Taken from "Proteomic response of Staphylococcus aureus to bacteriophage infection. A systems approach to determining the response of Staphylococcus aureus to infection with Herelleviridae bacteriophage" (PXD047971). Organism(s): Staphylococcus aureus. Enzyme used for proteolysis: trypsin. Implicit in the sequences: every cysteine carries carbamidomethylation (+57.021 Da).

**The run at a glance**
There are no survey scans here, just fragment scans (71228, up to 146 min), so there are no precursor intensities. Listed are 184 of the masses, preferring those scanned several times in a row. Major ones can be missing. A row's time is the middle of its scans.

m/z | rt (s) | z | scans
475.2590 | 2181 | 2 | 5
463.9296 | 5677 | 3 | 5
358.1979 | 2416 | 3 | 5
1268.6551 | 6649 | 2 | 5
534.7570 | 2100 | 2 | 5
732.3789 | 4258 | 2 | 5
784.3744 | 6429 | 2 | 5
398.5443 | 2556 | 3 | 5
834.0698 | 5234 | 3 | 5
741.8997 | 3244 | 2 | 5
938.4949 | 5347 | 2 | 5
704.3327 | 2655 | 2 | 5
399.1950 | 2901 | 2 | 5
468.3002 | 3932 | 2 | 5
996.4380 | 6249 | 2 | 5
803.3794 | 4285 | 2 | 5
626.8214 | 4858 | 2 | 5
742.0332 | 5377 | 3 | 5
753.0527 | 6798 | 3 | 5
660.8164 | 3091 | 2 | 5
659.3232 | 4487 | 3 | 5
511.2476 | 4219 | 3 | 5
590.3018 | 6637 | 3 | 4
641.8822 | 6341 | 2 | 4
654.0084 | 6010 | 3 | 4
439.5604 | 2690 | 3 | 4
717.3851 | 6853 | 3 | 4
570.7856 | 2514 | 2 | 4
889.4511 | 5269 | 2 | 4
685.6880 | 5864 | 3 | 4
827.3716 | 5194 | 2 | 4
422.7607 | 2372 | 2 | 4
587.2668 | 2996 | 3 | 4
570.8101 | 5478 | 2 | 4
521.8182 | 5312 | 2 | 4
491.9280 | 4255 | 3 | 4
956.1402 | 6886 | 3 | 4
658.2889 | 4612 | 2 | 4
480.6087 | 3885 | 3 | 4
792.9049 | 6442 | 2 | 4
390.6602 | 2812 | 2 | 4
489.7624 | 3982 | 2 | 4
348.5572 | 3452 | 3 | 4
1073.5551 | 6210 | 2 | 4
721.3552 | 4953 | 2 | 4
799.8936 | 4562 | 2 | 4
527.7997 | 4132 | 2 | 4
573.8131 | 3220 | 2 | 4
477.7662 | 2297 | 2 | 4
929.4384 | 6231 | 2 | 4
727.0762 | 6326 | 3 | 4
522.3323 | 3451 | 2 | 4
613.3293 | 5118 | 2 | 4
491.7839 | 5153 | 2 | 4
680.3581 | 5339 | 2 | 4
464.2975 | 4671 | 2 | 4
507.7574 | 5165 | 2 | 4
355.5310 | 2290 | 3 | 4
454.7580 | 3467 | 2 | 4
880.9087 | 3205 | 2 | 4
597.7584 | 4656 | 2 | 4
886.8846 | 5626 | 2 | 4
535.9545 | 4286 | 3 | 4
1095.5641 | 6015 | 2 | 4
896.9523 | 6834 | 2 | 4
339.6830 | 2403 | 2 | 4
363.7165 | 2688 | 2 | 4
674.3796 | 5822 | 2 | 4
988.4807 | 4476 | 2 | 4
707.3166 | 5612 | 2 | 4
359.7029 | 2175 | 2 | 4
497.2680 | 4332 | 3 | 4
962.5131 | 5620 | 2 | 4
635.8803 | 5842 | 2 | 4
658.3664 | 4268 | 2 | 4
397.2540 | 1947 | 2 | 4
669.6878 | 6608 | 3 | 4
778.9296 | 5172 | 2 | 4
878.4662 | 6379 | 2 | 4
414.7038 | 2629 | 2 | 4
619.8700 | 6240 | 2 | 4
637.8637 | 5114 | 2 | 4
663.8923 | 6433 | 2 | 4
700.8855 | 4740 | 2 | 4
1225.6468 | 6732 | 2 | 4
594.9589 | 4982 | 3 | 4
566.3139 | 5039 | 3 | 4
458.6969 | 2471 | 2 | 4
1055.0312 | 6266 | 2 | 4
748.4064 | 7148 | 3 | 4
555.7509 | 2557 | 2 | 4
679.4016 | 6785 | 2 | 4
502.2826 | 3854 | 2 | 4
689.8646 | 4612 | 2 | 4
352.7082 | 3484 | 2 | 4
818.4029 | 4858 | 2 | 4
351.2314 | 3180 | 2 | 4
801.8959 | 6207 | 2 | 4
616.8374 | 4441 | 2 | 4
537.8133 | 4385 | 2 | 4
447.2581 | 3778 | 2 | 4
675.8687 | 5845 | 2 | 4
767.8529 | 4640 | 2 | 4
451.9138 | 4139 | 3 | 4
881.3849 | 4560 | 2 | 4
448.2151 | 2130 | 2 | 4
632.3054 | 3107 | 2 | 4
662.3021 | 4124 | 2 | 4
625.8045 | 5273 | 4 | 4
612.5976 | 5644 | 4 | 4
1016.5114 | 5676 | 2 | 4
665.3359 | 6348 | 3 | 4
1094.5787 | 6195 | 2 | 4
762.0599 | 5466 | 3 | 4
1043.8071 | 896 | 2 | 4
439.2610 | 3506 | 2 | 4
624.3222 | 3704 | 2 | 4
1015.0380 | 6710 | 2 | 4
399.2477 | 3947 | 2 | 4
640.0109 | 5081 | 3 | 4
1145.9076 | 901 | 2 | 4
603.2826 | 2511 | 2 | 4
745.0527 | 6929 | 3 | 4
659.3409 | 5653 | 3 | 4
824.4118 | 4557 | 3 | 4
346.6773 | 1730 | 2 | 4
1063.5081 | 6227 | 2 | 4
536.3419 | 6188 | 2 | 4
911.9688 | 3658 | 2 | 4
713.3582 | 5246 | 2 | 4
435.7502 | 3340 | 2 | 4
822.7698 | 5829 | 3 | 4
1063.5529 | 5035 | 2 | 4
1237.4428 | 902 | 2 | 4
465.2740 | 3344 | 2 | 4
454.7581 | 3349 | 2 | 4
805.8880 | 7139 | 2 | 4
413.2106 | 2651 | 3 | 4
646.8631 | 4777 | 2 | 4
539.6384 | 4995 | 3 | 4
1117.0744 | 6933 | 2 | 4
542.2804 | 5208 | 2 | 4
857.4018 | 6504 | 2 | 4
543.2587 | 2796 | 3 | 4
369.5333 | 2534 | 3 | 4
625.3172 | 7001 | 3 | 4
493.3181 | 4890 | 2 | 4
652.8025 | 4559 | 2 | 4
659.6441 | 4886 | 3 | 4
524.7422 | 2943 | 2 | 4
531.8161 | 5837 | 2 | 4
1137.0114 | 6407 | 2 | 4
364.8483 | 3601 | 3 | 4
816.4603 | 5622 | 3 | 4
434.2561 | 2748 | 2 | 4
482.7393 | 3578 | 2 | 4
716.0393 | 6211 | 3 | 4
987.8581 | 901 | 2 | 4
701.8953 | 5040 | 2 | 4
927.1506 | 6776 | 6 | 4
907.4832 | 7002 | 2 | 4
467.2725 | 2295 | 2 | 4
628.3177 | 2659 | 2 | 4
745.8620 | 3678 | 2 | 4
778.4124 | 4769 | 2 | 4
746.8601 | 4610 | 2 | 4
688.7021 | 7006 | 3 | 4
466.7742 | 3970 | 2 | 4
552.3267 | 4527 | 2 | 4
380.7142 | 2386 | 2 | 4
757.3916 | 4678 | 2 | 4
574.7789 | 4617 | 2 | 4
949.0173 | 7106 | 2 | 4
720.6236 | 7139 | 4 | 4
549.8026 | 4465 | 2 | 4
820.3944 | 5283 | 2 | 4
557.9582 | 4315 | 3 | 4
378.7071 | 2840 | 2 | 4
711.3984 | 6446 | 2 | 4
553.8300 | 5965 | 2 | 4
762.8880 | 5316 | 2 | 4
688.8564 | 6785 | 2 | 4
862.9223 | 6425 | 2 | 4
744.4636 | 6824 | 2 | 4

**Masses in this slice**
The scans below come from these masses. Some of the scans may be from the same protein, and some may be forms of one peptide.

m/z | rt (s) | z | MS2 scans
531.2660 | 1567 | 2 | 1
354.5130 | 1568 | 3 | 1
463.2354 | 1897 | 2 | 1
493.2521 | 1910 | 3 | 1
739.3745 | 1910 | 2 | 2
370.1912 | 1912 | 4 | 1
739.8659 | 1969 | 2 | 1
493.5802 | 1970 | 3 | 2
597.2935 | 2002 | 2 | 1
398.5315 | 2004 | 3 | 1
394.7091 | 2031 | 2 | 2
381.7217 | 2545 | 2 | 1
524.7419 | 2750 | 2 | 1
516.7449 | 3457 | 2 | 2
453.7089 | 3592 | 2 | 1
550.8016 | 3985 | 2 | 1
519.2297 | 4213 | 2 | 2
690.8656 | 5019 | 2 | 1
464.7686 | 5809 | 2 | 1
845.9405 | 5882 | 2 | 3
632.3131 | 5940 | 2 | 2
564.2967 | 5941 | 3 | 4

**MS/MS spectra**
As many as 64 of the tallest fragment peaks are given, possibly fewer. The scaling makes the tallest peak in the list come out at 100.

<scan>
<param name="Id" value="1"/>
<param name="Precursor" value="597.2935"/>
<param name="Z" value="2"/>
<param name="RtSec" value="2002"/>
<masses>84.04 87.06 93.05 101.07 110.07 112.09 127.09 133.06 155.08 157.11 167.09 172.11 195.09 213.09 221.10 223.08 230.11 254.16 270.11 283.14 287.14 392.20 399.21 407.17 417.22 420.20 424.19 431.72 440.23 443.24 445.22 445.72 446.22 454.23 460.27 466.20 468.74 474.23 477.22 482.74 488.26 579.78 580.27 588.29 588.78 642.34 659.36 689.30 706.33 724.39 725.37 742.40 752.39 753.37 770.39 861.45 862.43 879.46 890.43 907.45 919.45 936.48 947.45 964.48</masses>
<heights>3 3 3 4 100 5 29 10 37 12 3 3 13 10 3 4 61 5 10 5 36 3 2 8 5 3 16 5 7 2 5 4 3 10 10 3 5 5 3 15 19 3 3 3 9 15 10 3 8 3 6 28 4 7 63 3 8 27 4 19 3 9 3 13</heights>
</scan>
Peptide call: RPYAPGQHGPN (0.99)
From: Small ribosomal subunit protein uS4 (rpsD, P66562)
Assignments: 110.07 -> imm. H | 770.39 -> b7 | 230.11 -> y2 | 155.08 -> internal-PG | 287.14 -> y3 | 127.09 -> internal-PG-CO | 742.40 -> a7 | 879.46 -> a8 | 488.26 -> b4 | 907.45 -> b8 | 424.19 -> y4 | 482.74 -> b9 2+ | 642.34 -> b6 | 195.09 -> internal-HG | 964.48 -> b9 | 454.23 -> b8 2+ | 213.09 -> y2-NH3 | 270.11 -> y3-NH3 | 460.27 -> a4 | 133.06 -> y1 | 588.78 -> parent-NH3 2+ | 936.48 -> a9 | 407.17 -> y4-NH3 | 706.33 -> y7 | 753.37 -> b7-NH3 | 283.14 -> internal-PGQ | 112.09 -> imm. R-NH3 | 474.23 -> b9-NH3 2+ | 254.16 -> b2 | 445.22 -> b8-H2O 2+ | 417.22 -> b3 | 445.72 -> b8-NH3 2+ | 752.39 -> b7-H2O | 101.07 -> imm. Q | 890.43 -> b8-NH3 | 167.09 -> internal-HG-CO | 588.29 -> parent-H2O 2+ | 947.45 -> b9-NH3 | 689.30 -> y7-NH3 | 477.22 -> internal-PGQHG | 420.20 -> internal-PGQH | 84.04 -> imm. Q-NH3 | 87.06 -> imm. N | 399.21 -> b3-H2O

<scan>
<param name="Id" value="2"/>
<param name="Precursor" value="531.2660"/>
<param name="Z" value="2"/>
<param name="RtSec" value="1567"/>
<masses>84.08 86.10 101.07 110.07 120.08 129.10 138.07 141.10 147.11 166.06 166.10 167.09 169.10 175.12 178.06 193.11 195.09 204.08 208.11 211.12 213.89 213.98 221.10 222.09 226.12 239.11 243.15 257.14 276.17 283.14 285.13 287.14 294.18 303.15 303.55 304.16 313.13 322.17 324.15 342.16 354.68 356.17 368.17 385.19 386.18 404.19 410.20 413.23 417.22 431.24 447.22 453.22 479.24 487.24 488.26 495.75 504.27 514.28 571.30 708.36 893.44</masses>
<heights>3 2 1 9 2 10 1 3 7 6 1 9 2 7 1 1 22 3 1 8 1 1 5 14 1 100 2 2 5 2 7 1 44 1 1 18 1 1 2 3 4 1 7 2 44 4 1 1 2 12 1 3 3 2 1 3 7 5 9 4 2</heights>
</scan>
Peptide call: APGQHGPNQR (0.90)
From: Small ribosomal subunit protein uS4 (rpsD, P66562)
Assignments: 110.07 -> imm. H | 571.30 -> y5 | 175.12 -> y1 | 514.28 -> y4 | 708.36 -> y6 | 354.68 -> y6 2+ | 495.75 -> y9 2+ | 141.10 -> a2 | 487.24 -> y9-NH3 2+ | 893.44 -> y8 | 417.22 -> y3 | 169.10 -> b2 | 101.07 -> imm. Q | 447.22 -> y8 2+ | 410.20 -> y7-NH3 2+ | 226.12 -> b3 | 208.11 -> b3-H2O

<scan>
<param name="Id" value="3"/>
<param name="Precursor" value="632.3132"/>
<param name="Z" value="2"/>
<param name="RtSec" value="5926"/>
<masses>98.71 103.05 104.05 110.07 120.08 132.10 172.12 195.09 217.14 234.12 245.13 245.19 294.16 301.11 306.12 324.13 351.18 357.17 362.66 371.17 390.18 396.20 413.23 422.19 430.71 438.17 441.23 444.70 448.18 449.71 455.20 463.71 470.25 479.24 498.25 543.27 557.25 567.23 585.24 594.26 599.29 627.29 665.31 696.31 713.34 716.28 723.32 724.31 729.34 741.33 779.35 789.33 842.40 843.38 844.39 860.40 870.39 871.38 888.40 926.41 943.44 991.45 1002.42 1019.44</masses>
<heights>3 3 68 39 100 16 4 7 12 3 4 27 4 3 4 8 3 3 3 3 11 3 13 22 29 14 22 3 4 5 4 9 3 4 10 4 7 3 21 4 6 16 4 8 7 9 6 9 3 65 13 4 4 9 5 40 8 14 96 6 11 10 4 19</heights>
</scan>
Peptide call: FGVHGENFMIL (0.99)
From: Small ribosomal subunit protein uS4 (rpsD, P66562)
Assignments: 120.08 -> imm. F | 888.40 -> b8 | 104.05 -> imm. M | 741.33 -> b7 | 860.40 -> a8 | 110.07 -> imm. H | 245.19 -> y2 | 441.23 -> b4 | 1019.44 -> b9 | 627.29 -> b6 | 132.10 -> y1 | 438.17 -> internal-HGEN | 871.38 -> b8-NH3 | 413.23 -> a4 | 217.14 -> internal-MI-CO | 943.44 -> y8-NH3 | 498.25 -> b5 | 991.45 -> a9 | 724.31 -> b7-NH3 | 870.39 -> b8-H2O | 324.13 -> internal-HGE | 713.34 -> a7 | 195.09 -> internal-HG | 723.32 -> b7-H2O | 599.29 -> a6 | 306.12 -> internal-HGE-H2O | 294.16 -> internal-GVH | 245.13 -> internal-MI | 1002.42 -> b9-NH3 | 448.18 -> internal-GENF | 301.11 -> internal-GEN | 371.17 -> b7 2+ | 351.18 -> internal-GVHG | 362.66 -> b7-NH3 2+ | 444.70 -> b8 2+ | 470.25 -> a5

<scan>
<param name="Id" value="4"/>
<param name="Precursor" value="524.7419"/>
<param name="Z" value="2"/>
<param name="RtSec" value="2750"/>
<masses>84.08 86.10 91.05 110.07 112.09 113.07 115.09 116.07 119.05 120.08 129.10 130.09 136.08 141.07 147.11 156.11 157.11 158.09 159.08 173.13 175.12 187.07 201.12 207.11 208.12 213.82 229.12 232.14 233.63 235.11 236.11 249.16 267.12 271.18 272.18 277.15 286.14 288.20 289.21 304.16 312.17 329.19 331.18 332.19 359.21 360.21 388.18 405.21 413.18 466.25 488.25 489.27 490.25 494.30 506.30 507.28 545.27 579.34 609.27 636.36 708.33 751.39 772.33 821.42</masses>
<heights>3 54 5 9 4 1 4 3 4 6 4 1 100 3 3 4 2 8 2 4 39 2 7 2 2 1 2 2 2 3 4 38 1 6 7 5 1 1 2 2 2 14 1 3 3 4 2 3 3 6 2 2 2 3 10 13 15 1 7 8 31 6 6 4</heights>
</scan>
Peptide call: YLYGM[Oxidation]TER (0.99)
From: Small ribosomal subunit protein uS4 (rpsD, P66562)
Assignments: 136.08 -> imm. Y | 86.10 -> imm. L/I | 175.12 -> y1 | 249.16 -> a2 | 708.33 -> y6-CH4SO | 545.27 -> y5-CH4SO | 158.09 -> y1-NH3 | 609.27 -> y5 | 772.33 -> y6 | 277.15 -> b2 | 821.42 -> y7-CH4SO | 112.09 -> imm. R-NH3 | 405.21 -> y3 | 488.25 -> y4-CH4SO | 388.18 -> y3-NH3 | 157.11 -> y1-H2O | 304.16 -> y2

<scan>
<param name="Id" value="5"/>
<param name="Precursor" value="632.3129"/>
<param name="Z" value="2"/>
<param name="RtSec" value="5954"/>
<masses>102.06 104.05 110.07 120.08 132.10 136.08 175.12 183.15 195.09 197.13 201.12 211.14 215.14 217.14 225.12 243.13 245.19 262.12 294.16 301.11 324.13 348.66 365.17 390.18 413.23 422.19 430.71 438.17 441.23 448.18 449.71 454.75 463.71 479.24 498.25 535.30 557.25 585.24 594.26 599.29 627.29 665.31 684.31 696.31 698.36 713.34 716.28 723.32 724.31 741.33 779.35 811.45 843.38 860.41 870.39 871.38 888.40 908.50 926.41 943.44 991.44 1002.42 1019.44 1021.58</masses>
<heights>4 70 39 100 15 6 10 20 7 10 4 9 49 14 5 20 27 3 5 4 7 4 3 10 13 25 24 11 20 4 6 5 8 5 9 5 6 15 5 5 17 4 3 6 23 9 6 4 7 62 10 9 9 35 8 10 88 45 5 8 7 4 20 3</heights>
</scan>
Same precursor as scan 3 and at about the same time. Recurring here: scan 3's b4, b5, b6, b7, b8, b9, y1 and y2.
Peptide call: FGVHGENFMIL (0.99)
From: Small ribosomal subunit protein uS4 (rpsD, P66562)
Assignments: 120.08 -> imm. F | 888.40 -> b8 | 104.05 -> imm. M | 741.33 -> b7 | 110.07 -> imm. H | 860.41 -> a8 | 245.19 -> y2 | 441.23 -> b4 | 1019.44 -> b9 | 627.29 -> b6 | 132.10 -> y1 | 413.23 -> a4 | 438.17 -> internal-HGEN | 871.38 -> b8-NH3 | 498.25 -> b5 | 713.34 -> a7 | 870.39 -> b8-H2O | 991.44 -> a9 | 724.31 -> b7-NH3 | 195.09 -> internal-HG | 324.13 -> internal-HGE | 599.29 -> a6 | 294.16 -> internal-GVH | 301.11 -> internal-GEN | 1002.42 -> b9-NH3 | 723.32 -> b7-H2O | 102.06 -> imm. E | 448.18 -> internal-GENF | 262.12 -> internal-NF

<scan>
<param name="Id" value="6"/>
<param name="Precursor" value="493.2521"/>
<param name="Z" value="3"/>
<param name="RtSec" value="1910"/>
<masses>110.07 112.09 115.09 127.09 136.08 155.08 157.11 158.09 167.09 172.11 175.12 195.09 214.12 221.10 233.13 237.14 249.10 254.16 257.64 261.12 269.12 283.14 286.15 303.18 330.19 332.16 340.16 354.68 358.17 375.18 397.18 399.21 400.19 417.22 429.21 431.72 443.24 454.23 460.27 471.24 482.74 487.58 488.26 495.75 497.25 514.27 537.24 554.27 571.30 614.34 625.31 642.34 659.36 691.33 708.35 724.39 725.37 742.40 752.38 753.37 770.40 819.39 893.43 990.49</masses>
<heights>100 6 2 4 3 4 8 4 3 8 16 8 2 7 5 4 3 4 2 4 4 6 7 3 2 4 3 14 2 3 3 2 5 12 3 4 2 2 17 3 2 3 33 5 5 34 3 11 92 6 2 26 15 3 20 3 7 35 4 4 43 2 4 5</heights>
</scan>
Against scan 1, this peptide measures about 284.16 Da heavier. The peaks in common include scan 1's b2, b3, b4, b6, b7, b8 2+ and b9 2+. Shifted by that mass: that scan's y2 to 514.27 (y4 here), y3 to 571.30 (y5 here), y4 to 708.35 (y6 here), y7 to 990.49 (y9 here).
Peptide call: RPYAPGQHGPNQR (0.99)
From: Small ribosomal subunit protein uS4 (rpsD, P66562)
Assignments: 110.07 -> imm. H | 571.30 -> y5 | 770.40 -> b7 | 742.40 -> a7 | 514.27 -> y4 | 488.26 -> b4 | 642.34 -> b6 | 708.35 -> y6 | 460.27 -> a4 | 175.12 -> y1 | 354.68 -> y6 2+ | 417.22 -> b3 | 554.27 -> y5-NH3 | 157.11 -> y1-H2O | 195.09 -> internal-HG | 286.15 -> y5 2+ | 614.34 -> a6 | 112.09 -> imm. R-NH3 | 283.14 -> internal-PGQ | 990.49 -> y9 | 495.75 -> y9 2+ | 233.13 -> internal-PY-CO | 497.25 -> y4-NH3 | 400.19 -> b3-NH3 | 753.37 -> b7-NH3 | 155.08 -> internal-PG | 261.12 -> internal-PY | 127.09 -> internal-PG-CO | 158.09 -> y1-NH3 | 893.43 -> y8 | 269.12 -> internal-GPN | 332.16 -> internal-PYA | 254.16 -> b2 | 237.14 -> b2-NH3 | 752.38 -> b7-H2O | 136.08 -> imm. Y | 340.16 -> internal-PNQ | 487.58 -> parent-NH3 3+ | 471.24 -> b4-NH3 | 167.09 -> internal-HG-CO | 691.33 -> y6-NH3 | 303.18 -> y2 | 397.18 -> internal-GPNQ | 429.21 -> internal-PYAP | 454.23 -> b8 2+ | 819.39 -> y7-NH3 | 399.21 -> b3-H2O | 257.64 -> y4 2+ | 625.31 -> b6-NH3 | 482.74 -> b9 2+

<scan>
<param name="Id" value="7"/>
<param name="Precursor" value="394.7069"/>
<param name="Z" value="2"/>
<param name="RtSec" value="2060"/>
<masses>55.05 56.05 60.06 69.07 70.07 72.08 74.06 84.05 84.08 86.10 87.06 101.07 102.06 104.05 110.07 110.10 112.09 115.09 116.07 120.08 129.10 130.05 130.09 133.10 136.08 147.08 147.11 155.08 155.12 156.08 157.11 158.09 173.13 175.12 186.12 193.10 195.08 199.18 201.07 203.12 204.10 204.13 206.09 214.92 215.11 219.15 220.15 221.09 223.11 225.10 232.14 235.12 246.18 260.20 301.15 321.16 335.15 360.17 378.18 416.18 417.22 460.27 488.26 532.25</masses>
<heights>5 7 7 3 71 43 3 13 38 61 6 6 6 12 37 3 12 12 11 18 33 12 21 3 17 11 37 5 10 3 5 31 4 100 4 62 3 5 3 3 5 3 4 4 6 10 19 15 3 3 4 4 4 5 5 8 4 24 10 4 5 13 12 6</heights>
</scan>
Peptide call: unassigned

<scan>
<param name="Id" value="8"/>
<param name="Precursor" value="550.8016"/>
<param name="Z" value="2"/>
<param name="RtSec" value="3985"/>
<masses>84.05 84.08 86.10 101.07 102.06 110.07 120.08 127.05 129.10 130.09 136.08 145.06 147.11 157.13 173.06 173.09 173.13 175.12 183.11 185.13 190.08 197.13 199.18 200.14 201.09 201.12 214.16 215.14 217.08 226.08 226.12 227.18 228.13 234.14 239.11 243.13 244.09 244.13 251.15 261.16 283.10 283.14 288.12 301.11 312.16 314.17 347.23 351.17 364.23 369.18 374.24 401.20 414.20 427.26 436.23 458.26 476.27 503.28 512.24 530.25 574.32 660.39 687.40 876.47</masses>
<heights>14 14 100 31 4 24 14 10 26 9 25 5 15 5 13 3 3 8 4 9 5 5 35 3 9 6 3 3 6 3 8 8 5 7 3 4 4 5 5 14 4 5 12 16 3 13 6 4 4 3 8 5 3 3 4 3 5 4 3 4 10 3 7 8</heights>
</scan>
Peptide call: GDQLIAELNK (0.99)
From: MarR family transcriptional regulator (E1948_09235, A0AAE2ZVG7)
Assignments: 86.10 -> imm. L/I | 101.07 -> imm. Q | 129.10 -> y1-H2O | 301.11 -> b3 | 147.11 -> y1 | 84.05 -> imm. E-H2O | 261.16 -> y2 | 84.08 -> imm. K-NH3 | 314.17 -> internal-IAE | 173.06 -> b2 | 574.32 -> y5 | 130.09 -> y1-NH3 | 374.24 -> y3 | 687.40 -> y6 | 244.13 -> y2-NH3 | 145.06 -> a2 | 503.28 -> y4 | 102.06 -> imm. E | 283.10 -> b3-H2O | 427.26 -> internal-LIAE | 414.20 -> b4

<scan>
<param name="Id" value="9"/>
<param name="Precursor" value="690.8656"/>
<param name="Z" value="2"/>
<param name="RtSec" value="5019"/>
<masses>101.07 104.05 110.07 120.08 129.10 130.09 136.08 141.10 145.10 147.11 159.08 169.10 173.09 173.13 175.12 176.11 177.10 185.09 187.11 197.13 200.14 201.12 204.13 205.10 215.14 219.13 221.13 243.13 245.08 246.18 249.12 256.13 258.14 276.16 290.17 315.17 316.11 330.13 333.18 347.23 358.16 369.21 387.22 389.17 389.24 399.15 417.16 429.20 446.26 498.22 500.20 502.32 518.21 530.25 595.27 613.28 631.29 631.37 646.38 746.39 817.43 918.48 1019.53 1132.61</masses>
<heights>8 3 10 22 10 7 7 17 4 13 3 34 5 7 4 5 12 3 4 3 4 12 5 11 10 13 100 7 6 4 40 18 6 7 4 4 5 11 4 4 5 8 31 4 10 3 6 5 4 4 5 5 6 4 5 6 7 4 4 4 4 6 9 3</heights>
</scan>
Peptide call: TFITTADEIIEK (0.99)
From: MarR family transcriptional regulator (E1948_09235, A0AAE2ZVG7)
Assignments: 221.13 -> a2 | 249.12 -> b2 | 387.22 -> internal-ITTA | 120.08 -> imm. F | 147.11 -> y1 | 389.24 -> y3 | 129.10 -> y1-H2O | 1019.53 -> y9 | 276.16 -> y2 | 130.09 -> y1-NH3 | 258.14 -> y2-H2O | 417.16 -> internal-TADE | 918.48 -> y8 | 502.32 -> y4 | 316.11 -> internal-ADE | 358.16 -> internal-DEI | 429.20 -> internal-ADEI | 631.37 -> y5 | 817.43 -> y7 | 746.39 -> y6 | 389.17 -> internal-TTAD | 1132.61 -> y10

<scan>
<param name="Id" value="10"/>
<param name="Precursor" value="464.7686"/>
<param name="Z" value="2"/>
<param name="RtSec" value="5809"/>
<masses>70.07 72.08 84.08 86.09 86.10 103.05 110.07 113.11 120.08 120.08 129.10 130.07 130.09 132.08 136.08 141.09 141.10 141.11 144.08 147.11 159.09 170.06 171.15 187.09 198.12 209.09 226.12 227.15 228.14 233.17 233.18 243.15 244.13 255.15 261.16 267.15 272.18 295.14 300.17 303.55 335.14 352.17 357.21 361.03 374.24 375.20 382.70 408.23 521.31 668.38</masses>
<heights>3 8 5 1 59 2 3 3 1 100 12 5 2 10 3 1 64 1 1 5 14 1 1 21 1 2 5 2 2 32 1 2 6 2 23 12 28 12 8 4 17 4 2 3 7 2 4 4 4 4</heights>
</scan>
Peptide call: FLFFINK (0.99)
From: MarR family transcriptional regulator (E1948_09235, A0AAE2ZVG7)
Assignments: 120.08 -> imm. F | 86.10 -> imm. L/I | 233.17 -> a2 | 261.16 -> b2 | 267.15 -> internal-FF-CO | 295.14 -> internal-FF | 129.10 -> y1-H2O | 374.24 -> y3 | 244.13 -> y2-NH3 | 147.11 -> y1 | 84.08 -> imm. K-NH3 | 408.23 -> b3 | 668.38 -> b5 | 521.31 -> y4 | 130.09 -> y1-NH3 | 357.21 -> y3-NH3 | 375.20 -> internal-FIN | 243.15 -> y2-H2O | 228.14 -> internal-IN

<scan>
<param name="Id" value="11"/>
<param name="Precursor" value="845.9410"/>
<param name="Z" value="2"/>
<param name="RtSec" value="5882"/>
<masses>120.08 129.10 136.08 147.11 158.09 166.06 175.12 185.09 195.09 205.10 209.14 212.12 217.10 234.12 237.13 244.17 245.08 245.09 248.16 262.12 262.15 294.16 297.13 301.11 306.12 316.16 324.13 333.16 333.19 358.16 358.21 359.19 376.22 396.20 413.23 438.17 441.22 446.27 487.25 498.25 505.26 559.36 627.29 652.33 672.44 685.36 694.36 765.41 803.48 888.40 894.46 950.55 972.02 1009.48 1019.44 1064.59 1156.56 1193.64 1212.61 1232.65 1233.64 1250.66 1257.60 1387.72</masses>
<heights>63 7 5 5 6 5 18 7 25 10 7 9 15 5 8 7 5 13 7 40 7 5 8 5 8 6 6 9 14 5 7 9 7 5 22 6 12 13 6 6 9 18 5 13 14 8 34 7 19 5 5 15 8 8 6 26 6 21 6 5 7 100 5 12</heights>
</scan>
Relative to scan 3, this peptide measures about 427.26 Da heavier. The peaks in common include scan 3's b4, b5, b6, b8 and b9. Moved by the same mass: scan 3's y1 to 559.36 (y5 here), y2 to 672.44 (y6 here).
Peptide call: FGVHGENFMILLASR (0.99)
From: Small ribosomal subunit protein uS4 (rpsD, P66562)
Assignments: 1250.66 -> y11 | 120.08 -> imm. F | 694.36 -> y12 2+ | 1064.59 -> y9 | 195.09 -> internal-HG | 413.23 -> a4 | 1193.64 -> y10 | 803.48 -> y7 | 559.36 -> y5 | 175.12 -> y1 | 950.55 -> y8 | 672.44 -> y6 | 333.19 -> y3 | 446.27 -> y4 | 441.22 -> b4 | 1387.72 -> y12 | 205.10 -> b2 | 685.36 -> y12-H2O 2+ | 306.12 -> internal-HGE-H2O | 237.13 -> internal-VH | 262.15 -> y2 | 209.14 -> internal-VH-CO | 1233.64 -> y11-NH3 | 324.13 -> internal-HGE | 498.25 -> b5 | 1019.44 -> b9 | 316.16 -> y3-NH3 | 158.09 -> y1-NH3 | 438.17 -> internal-HGEN | 627.29 -> b6 | 294.16 -> internal-GVH | 888.40 -> b8 | 301.11 -> internal-GEN | 1232.65 -> y11-H2O
Another precursor seems to contribute: FNATTFDELFEQTK, 2+, precursor 845.90. Ions: 147.11 -> y1 | 248.16 -> y2 | 262.12 -> b2 | 333.16 -> b3 | 376.22 -> y3 | 505.26 -> y4 | 652.33 -> y5 | 765.41 -> y6 | 894.46 -> y7 | 1009.48 -> y8 | 1156.56 -> y9 | 1257.60 -> y10

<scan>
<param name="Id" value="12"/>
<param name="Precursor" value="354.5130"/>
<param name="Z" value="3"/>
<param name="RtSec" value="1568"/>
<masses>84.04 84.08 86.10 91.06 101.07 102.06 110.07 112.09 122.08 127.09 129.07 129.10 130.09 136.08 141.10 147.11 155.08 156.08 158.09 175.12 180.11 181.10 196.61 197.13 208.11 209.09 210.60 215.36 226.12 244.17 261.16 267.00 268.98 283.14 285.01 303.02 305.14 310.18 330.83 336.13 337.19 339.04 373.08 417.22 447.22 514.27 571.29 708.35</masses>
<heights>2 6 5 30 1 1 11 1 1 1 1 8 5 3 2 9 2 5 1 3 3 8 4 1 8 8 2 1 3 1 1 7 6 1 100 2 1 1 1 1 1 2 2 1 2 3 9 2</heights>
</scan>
The same neutral mass as scan 2, in a different charge state and at about the same time. The peaks in common include that scan's b3, y1, y3, y4, y5, y6 and y8 2+.
Peptide call: APGQHGPNQR (0.98)
From: Small ribosomal subunit protein uS4 (rpsD, P66562)
Assignments: 110.07 -> imm. H | 571.29 -> y5 | 208.11 -> b3-H2O | 514.27 -> y4 | 226.12 -> b3 | 175.12 -> y1 | 447.22 -> y8 2+ | 708.35 -> y6 | 84.04 -> imm. Q-NH3 | 141.10 -> a2 | 417.22 -> y3 | 158.09 -> y1-NH3 | 101.07 -> imm. Q | 330.83 -> y9 3+ | 112.09 -> imm. R-NH3

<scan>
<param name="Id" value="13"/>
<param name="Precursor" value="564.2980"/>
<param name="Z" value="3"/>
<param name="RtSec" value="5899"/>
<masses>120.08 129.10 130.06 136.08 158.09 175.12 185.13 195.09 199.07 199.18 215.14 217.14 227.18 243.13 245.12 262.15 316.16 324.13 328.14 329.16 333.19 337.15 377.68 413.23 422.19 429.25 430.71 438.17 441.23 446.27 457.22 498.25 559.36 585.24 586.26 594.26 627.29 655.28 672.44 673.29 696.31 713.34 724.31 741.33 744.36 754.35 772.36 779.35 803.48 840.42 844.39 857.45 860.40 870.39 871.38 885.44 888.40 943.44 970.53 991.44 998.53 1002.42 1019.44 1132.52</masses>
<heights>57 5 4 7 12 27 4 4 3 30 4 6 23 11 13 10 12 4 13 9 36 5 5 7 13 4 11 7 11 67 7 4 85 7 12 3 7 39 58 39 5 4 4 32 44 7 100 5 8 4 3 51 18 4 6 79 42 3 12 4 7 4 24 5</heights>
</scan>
The same neutral mass as scan 11, in a different charge state and at about the same time. The peaks in common include that scan's b9, y1, y2, y3, y4, y5, y6 and y7.
Peptide call: FGVHGENFMILLASR (0.99)
From: Small ribosomal subunit protein uS4 (rpsD, P66562)
Assignments: 559.36 -> y5 | 446.27 -> y4 | 672.44 -> y6 | 120.08 -> imm. F | 888.40 -> b8 | 333.19 -> y3 | 741.33 -> b7 | 199.18 -> internal-IL-CO | 175.12 -> y1 | 1019.44 -> b9 | 227.18 -> internal-IL | 860.40 -> a8 | 245.12 -> y2-NH3 | 158.09 -> y1-NH3 | 316.16 -> y3-NH3 | 441.23 -> b4 | 262.15 -> y2 | 803.48 -> y7 | 438.17 -> internal-HGEN | 413.23 -> a4 | 627.29 -> b6 | 871.38 -> b8-NH3 | 1132.52 -> b10 | 498.25 -> b5 | 870.39 -> b8-H2O | 429.25 -> y4-NH3 | 195.09 -> internal-HG | 713.34 -> a7 | 991.44 -> a9 | 1002.42 -> b9-NH3 | 185.13 -> internal-LA | 724.31 -> b7-NH3 | 324.13 -> internal-HGE

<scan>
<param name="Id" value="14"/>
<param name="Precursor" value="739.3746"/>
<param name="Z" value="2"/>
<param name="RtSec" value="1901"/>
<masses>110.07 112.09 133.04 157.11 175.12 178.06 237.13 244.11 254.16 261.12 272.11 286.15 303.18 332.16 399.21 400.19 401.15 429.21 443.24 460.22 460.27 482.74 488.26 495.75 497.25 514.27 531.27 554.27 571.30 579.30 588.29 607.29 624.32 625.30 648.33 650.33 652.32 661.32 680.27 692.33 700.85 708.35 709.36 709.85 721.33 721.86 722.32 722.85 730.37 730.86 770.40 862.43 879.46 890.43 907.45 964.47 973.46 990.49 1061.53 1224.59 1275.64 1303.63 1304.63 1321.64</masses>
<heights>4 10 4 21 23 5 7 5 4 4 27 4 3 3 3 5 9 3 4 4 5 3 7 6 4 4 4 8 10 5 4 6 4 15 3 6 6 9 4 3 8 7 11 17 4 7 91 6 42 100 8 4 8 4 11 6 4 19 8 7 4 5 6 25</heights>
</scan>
Same neutral mass as scan 6, at another charge and at about the same time. The peaks in common include scan 6's b9 2+, y1, y2, y4, y5, y6, y9 and y9 2+.
Peptide call: RPYAPGQHGPNQR (0.99)
From: Small ribosomal subunit protein uS4 (rpsD, P66562)
Assignments: 730.86 -> parent-NH3 2+ | 730.37 -> parent-H2O 2+ | 1321.64 -> y12 | 175.12 -> y1 | 157.11 -> y1-H2O | 990.49 -> y9 | 907.45 -> b8 | 112.09 -> imm. R-NH3 | 571.30 -> y5 | 661.32 -> y12 2+ | 770.40 -> b7 | 1061.53 -> b10 | 554.27 -> y5-NH3 | 879.46 -> a8 | 237.13 -> b2-NH3 | 488.26 -> b4 | 708.35 -> y6 | 1224.59 -> y11 | 495.75 -> y9 2+ | 1304.63 -> y12-NH3 | 652.32 -> b12 2+ | 964.47 -> b9 | 1303.63 -> b12 | 460.27 -> a4 | 400.19 -> b3-NH3 | 110.07 -> imm. H | 254.16 -> b2 | 890.43 -> b8-NH3 | 261.12 -> internal-PY | 286.15 -> y2-NH3 | 588.29 -> b11 2+ | 1275.64 -> a12 | 973.46 -> y9-NH3 | 531.27 -> b10 2+ | 497.25 -> y4-NH3 | 514.27 -> y4 | 303.18 -> y2 | 399.21 -> b3-H2O | 482.74 -> b9 2+ | 429.21 -> internal-PYAP | 332.16 -> internal-PYA

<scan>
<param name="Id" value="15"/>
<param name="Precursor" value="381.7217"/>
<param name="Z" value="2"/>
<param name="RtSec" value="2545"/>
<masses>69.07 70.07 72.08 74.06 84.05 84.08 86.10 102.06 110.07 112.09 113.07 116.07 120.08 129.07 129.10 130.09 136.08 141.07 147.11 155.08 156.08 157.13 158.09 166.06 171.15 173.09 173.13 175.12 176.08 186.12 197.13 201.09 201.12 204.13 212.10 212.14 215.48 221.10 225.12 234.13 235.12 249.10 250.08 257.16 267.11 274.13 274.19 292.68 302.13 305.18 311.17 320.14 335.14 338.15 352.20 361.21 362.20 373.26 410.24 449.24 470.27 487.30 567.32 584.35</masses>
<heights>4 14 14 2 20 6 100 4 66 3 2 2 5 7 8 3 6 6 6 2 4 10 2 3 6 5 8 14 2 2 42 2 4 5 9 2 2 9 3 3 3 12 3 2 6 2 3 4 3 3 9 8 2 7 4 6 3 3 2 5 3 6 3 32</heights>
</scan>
Peptide call: ISLSGTGK (0.90)
From: Small ribosomal subunit protein uS4 (rpsD, P66562)
Assignments: 86.10 -> imm. L/I | 173.13 -> a2 | 129.10 -> y1-H2O | 147.11 -> y1 | 84.08 -> imm. K-NH3 | 449.24 -> y5 | 204.13 -> y2 | 173.09 -> y4-NH3 2+ | 201.12 -> b2 | 130.09 -> y1-NH3 | 225.12 -> y5 2+ | 305.18 -> y3 | 362.20 -> y4 | 186.12 -> y2-H2O | 74.06 -> imm. T

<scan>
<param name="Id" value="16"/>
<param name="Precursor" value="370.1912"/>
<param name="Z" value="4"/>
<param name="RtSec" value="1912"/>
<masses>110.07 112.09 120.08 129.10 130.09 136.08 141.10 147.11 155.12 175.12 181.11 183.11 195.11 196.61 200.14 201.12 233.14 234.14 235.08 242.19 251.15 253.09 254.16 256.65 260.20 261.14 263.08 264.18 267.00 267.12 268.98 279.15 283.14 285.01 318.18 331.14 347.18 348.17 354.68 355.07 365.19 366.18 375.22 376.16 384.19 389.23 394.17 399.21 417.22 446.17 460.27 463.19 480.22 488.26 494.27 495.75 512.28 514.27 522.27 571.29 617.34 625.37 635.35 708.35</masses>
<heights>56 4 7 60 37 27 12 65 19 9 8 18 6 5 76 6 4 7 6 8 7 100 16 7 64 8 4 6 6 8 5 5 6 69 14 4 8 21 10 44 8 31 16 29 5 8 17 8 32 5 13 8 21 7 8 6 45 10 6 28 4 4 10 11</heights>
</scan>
Same neutral mass as scan 14, in a different charge state and at about the same time. Shared peaks include scan 14's b2, b4, y1, y4, y5, y6 and y9 2+.
Peptide call: RPYAPGQHGPNQR (0.99)
From: Small ribosomal subunit protein uS4 (rpsD, P66562)
Assignments: 110.07 -> imm. H | 417.22 -> b3 | 571.29 -> y5 | 136.08 -> imm. Y | 254.16 -> b2 | 460.27 -> a4 | 708.35 -> y6 | 514.27 -> y4 | 354.68 -> y6 2+ | 175.12 -> y1 | 389.23 -> a3 | 399.21 -> b3-H2O | 488.26 -> b4 | 522.27 -> b10-H2O 2+ | 495.75 -> y9 2+ | 112.09 -> imm. R-NH3

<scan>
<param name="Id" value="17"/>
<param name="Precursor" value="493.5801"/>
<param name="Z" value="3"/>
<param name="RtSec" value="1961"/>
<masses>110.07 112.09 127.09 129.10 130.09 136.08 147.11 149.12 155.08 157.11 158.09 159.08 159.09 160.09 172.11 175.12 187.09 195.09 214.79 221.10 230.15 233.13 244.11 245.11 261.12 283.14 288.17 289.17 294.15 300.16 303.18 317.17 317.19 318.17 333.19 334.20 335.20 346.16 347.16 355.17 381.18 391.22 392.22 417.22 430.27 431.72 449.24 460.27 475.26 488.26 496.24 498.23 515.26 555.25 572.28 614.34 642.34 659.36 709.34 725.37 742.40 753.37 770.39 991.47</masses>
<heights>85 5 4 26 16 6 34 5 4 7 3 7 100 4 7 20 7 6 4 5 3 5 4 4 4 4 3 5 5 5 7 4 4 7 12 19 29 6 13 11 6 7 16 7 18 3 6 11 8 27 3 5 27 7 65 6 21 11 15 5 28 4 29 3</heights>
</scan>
Relative to scan 16, the neutral mass is about 0.98 Da heavier. The peaks in common include scan 16's b3, b4 and y1. Moved by the same mass, divided by the ion's charge: scan 16's y4 to 515.26, y5 to 572.28, y6 to 709.34, y6 2+ to 355.17, y9 2+ to 496.24.
Peptide call: RPYAPGQHGPN[Deamidated]QR (0.75) / RPYAPGQHGPNQ[Deamidated]R (0.20)
From: Small ribosomal subunit protein uS4 (rpsD, P66562)
Assignments for the first candidate: 110.07 -> imm. H | 572.28 -> y5 | 770.39 -> b7 | 742.40 -> a7 | 515.26 -> y4 | 488.26 -> b4 | 642.34 -> b6 | 175.12 -> y1 | 709.34 -> y6 | 460.27 -> a4 | 355.17 -> y6 2+ | 555.25 -> y5-NH3 | 417.22 -> b3 | 303.18 -> y2 | 157.11 -> y1-H2O | 614.34 -> a6 | 195.09 -> internal-HG | 136.08 -> imm. Y | 498.23 -> y4-NH3 | 233.13 -> internal-PY-CO | 112.09 -> imm. R-NH3 | 283.14 -> internal-PGQ | 127.09 -> internal-PG-CO | 753.37 -> b7-NH3 | 261.12 -> internal-PY | 155.08 -> internal-PG | 991.47 -> y9 | 496.24 -> y9 2+ | 158.09 -> y1-NH3

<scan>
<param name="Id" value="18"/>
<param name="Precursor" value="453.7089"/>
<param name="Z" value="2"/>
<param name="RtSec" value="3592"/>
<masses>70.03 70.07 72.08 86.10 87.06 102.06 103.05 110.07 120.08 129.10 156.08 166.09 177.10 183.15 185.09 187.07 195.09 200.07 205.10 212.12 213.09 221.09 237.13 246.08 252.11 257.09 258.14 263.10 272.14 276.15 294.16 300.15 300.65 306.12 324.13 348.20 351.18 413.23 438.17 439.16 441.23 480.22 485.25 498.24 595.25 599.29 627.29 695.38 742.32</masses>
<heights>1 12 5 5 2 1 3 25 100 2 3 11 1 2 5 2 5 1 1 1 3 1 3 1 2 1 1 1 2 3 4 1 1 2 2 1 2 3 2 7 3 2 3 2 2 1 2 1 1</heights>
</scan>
Compared with scan 5, the neutral mass is about 357.21 Da lighter. Shared peaks include scan 5's b4, b5 and b6.
Peptide call: FGVHGENF (0.60)
From: Small ribosomal subunit protein uS4 (rpsD, P66562), if the peptide is right
Assignments: 120.08 -> imm. F | 110.07 -> imm. H | 166.09 -> y1 | 72.08 -> imm. V | 195.09 -> internal-HG | 294.16 -> internal-GVH | 413.23 -> a4 | 237.13 -> internal-VH | 441.23 -> b4 | 324.13 -> internal-HGE | 438.17 -> internal-HGEN | 306.12 -> internal-HGE-H2O | 351.18 -> internal-GVHG | 87.06 -> imm. N | 187.07 -> internal-GE | 498.24 -> b5 | 627.29 -> b6 | 742.32 -> y7-NH3 | 177.10 -> a2 | 205.10 -> b2 | 102.06 -> imm. E | 599.29 -> a6 | 263.10 -> y2-NH3

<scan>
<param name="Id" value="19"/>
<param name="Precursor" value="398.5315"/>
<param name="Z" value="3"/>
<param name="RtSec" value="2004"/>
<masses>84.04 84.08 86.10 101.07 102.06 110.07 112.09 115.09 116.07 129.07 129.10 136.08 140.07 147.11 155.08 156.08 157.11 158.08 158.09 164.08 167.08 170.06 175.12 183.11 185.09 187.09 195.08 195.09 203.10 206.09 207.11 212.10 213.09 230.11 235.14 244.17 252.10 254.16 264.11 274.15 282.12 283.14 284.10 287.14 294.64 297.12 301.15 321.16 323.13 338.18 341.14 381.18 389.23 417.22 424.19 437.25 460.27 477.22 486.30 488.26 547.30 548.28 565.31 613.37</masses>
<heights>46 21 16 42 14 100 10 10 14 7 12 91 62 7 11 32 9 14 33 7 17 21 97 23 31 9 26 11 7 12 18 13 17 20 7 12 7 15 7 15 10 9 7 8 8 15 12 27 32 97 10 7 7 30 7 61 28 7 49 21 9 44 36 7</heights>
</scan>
Same neutral mass as scan 1, at another charge and at about the same time. Recurring here: scan 1's b2, b3, b4, y2, y3 and y4.
Peptide call: RPYAPGQHGPN (0.90)
From: Small ribosomal subunit protein uS4 (rpsD, P66562)
Assignments: 110.07 -> imm. H | 136.08 -> imm. Y | 84.04 -> imm. Q-NH3 | 101.07 -> imm. Q | 417.22 -> b3 | 460.27 -> a4 | 488.26 -> b4 | 230.11 -> y2 | 213.09 -> y2-NH3 | 254.16 -> b2 | 212.10 -> y2-H2O | 112.09 -> imm. R-NH3 | 283.14 -> internal-PGQ | 287.14 -> y3 | 477.22 -> internal-PGQHG | 389.23 -> a3 | 424.19 -> y4

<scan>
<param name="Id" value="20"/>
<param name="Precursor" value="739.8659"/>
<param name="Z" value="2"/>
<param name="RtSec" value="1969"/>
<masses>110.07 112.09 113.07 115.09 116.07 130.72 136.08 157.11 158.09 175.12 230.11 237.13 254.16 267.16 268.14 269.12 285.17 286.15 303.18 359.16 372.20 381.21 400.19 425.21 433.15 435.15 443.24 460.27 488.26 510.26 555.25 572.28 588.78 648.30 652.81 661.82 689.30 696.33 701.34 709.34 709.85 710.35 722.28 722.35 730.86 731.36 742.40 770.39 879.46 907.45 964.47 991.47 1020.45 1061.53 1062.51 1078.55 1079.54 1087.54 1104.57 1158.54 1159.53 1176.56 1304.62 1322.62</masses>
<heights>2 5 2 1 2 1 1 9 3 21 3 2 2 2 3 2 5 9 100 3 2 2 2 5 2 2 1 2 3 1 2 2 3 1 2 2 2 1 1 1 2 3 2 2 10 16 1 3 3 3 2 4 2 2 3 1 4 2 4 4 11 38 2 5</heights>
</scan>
Compared with scan 16, the neutral mass is about 0.98 Da heavier. Recurring here: scan 16's b2, b4 and y1. Shifted by that mass: scan 16's y5 to 572.28, y6 to 709.34.
Peptide call: RPYAPGQHGPN[Deamidated]QR (0.99)
From: Small ribosomal subunit protein uS4 (rpsD, P66562)
Assignments: 303.18 -> y2 | 1176.56 -> b11 | 175.12 -> y1 | 731.36 -> parent-NH3 2+ | 1159.53 -> b11-NH3 | 730.86 -> parent-H2O 2+ | 157.11 -> y1-H2O | 286.15 -> y2-NH3 | 1322.62 -> y12 | 285.17 -> y2-H2O | 112.09 -> imm. R-NH3 | 1158.54 -> b11-H2O | 991.47 -> y9 | 907.45 -> b8 | 770.39 -> b7 | 158.09 -> y1-NH3 | 588.78 -> b11 2+ | 1062.51 -> y10 | 488.26 -> b4 | 879.46 -> a8 | 110.07 -> imm. H | 964.47 -> b9 | 460.27 -> a4 | 1061.53 -> b10 | 572.28 -> y5 | 237.13 -> b2-NH3 | 661.82 -> y12 2+ | 254.16 -> b2 | 652.81 -> b12 2+ | 400.19 -> b3-NH3 | 1304.62 -> b12 | 555.25 -> y5-NH3 | 136.08 -> imm. Y | 709.34 -> y6 | 742.40 -> a7

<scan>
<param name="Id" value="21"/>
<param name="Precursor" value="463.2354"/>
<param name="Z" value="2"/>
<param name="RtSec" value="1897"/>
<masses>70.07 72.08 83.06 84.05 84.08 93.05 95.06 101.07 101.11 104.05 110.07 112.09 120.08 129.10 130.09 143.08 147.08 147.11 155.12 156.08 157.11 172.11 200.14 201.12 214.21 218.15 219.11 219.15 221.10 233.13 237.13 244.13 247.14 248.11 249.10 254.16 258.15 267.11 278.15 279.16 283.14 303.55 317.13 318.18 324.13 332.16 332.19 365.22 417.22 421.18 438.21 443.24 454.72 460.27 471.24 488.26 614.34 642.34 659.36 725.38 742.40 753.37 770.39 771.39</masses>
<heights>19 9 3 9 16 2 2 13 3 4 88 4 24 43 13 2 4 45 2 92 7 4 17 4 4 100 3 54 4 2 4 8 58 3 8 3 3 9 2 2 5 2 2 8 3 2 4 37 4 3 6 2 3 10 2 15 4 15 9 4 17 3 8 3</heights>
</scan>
Compared with scan 1, the neutral mass is about 268.12 Da lighter. The peaks in common include that scan's b2, b3, b4, b6 and b7. Moved by the same mass: scan 1's y4 to 156.08 (y1 here), y7 to 438.21 (y4 here).
Peptide call: RPYAPGQH (0.95)
From: Small ribosomal subunit protein uS4 (rpsD, P66562)
Assignments: 156.08 -> y1 | 110.07 -> imm. H | 70.07 -> imm. P | 742.40 -> a7 | 642.34 -> b6 | 488.26 -> b4 | 101.07 -> imm. Q | 460.27 -> a4 | 267.11 -> y2-NH3 | 84.05 -> imm. Q-NH3 | 770.39 -> b7 | 438.21 -> y4 | 283.14 -> internal-PGQ | 112.09 -> imm. R-NH3 | 614.34 -> a6 | 417.22 -> b3 | 237.13 -> b2-NH3 | 421.18 -> y4-NH3 | 454.72 -> parent-NH3 2+ | 324.13 -> y3-NH3 | 254.16 -> b2 | 753.37 -> b7-NH3 | 332.16 -> internal-PYA | 471.24 -> b4-NH3

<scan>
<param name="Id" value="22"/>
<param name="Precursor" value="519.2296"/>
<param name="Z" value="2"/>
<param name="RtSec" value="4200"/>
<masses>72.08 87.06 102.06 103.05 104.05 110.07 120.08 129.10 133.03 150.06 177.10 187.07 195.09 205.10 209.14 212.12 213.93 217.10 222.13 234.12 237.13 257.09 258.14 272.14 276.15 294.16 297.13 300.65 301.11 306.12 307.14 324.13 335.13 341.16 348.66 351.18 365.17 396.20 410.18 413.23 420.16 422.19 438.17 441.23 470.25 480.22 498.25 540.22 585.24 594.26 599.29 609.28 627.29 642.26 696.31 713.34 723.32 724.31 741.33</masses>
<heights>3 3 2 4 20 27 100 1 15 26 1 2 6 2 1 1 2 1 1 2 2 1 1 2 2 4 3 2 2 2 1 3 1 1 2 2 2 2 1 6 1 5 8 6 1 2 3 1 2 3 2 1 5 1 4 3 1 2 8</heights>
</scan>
Against scan 5, this peptide measures about 226.17 Da lighter. The peaks in common include that scan's b4, b5, b6 and b7.
Peptide call: FGVHGENFM (0.99)
From: Small ribosomal subunit protein uS4 (rpsD, P66562)
Assignments: 120.08 -> imm. F | 110.07 -> imm. H | 150.06 -> y1 | 104.05 -> imm. M | 438.17 -> internal-HGEN | 741.33 -> b7 | 441.23 -> b4 | 413.23 -> a4 | 195.09 -> internal-HG | 627.29 -> b6 | 294.16 -> internal-GVH | 297.13 -> y2 | 72.08 -> imm. V | 324.13 -> internal-HGE | 498.25 -> b5 | 87.06 -> imm. N | 713.34 -> a7 | 102.06 -> imm. E | 351.18 -> internal-GVHG | 237.13 -> internal-VH | 306.12 -> internal-HGE-H2O | 724.31 -> b7-NH3 | 599.29 -> a6 | 301.11 -> internal-GEN | 187.07 -> internal-GE | 205.10 -> b2 | 209.14 -> internal-VH-CO | 177.10 -> a2 | 470.25 -> a5 | 723.32 -> b7-H2O | 609.28 -> b6-H2O

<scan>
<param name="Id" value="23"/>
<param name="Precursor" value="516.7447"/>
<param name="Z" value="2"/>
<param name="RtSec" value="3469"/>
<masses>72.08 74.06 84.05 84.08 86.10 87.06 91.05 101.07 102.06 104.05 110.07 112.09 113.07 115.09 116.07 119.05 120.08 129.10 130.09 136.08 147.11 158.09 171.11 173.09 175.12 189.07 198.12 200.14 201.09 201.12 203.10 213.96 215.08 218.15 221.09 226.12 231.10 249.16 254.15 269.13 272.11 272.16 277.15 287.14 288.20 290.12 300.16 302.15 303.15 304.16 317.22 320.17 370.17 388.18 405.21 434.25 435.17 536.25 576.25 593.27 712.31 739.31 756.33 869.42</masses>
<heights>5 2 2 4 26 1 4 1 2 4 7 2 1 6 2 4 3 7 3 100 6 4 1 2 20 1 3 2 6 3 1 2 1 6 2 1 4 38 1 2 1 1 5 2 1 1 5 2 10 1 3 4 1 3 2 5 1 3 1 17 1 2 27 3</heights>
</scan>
Compared with scan 4, the neutral mass is about 15.99 Da lighter. The peaks in common include scan 4's b2, y1, y2 and y3. Moved by the same mass: scan 4's y5 to 593.27, y6 to 756.33.
Peptide call: YLYGMTER (0.99)
From: Small ribosomal subunit protein uS4 (rpsD, P66562)
Assignments: 136.08 -> imm. Y | 249.16 -> a2 | 756.33 -> y6 | 86.10 -> imm. L/I | 175.12 -> y1 | 593.27 -> y5 | 277.15 -> b2 | 158.09 -> y1-NH3 | 104.05 -> imm. M | 231.10 -> internal-TE | 388.18 -> y3-NH3 | 536.25 -> y4 | 869.42 -> y7 | 84.05 -> imm. E-H2O | 221.09 -> internal-YG | 405.21 -> y3 | 112.09 -> imm. R-NH3 | 739.31 -> y6-NH3 | 74.06 -> imm. T | 287.14 -> y2-NH3 | 102.06 -> imm. E | 290.12 -> internal-GMT | 272.11 -> internal-GMT-H2O | 189.07 -> internal-GM | 203.10 -> internal-TE-CO | 576.25 -> y5-NH3 | 304.16 -> y2

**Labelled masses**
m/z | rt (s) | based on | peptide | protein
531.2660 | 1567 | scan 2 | APGQHGPNQR | rpsD
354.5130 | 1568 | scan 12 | APGQHGPNQR | rpsD
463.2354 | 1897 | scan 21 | RPYAPGQH | rpsD
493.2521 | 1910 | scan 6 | RPYAPGQHGPNQR | rpsD
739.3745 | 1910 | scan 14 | RPYAPGQHGPNQR | rpsD
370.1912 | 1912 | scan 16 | RPYAPGQHGPNQR | rpsD
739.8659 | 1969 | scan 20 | RPYAPGQHGPN[Deamidated]QR | rpsD
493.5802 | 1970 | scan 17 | RPYAPGQHGPN[Deamidated]QR (site uncertain) | rpsD
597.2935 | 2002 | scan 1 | RPYAPGQHGPN | rpsD
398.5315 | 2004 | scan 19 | RPYAPGQHGPN | rpsD
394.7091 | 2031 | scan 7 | unknown | -
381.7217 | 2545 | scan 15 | ISLSGTGK | rpsD
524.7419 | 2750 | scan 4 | YLYGM[Oxidation]TER | rpsD
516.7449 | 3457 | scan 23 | YLYGMTER | rpsD
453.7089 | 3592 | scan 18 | FGVHGENF (uncertain) | rpsD, if the peptide is right
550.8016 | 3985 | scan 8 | GDQLIAELNK | MarR family transcriptional regulator (A0AAE2ZVG7)
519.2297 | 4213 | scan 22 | FGVHGENFM | rpsD
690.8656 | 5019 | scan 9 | TFITTADEIIEK | MarR family transcriptional regulator (A0AAE2ZVG7)
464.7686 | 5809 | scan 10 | FLFFINK | MarR family transcriptional regulator (A0AAE2ZVG7)
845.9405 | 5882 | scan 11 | FGVHGENFMILLASR | rpsD
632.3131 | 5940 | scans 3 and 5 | FGVHGENFMIL | rpsD
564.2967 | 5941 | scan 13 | FGVHGENFMILLASR | rpsD

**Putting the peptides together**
- Scans 1, 2, 3, 4, 5, 6, 11, 12, 13, 14, 15, 16, 17, 19, 20, 21, 22 and 23: 9 peptides of Small ribosomal subunit protein uS4 (rpsD, P66562). These scans cover residues 17-24, 29-41, 59-66 and 79-93 of its 200 residues. Scan 18 may belong here too.
- Scans 8, 9 and 10: 3 peptides of MarR family transcriptional regulator (E1948_09235, A0AAE2ZVG7). These scans cover residues 19-30, 40-46 and 99-108 of its 151 residues.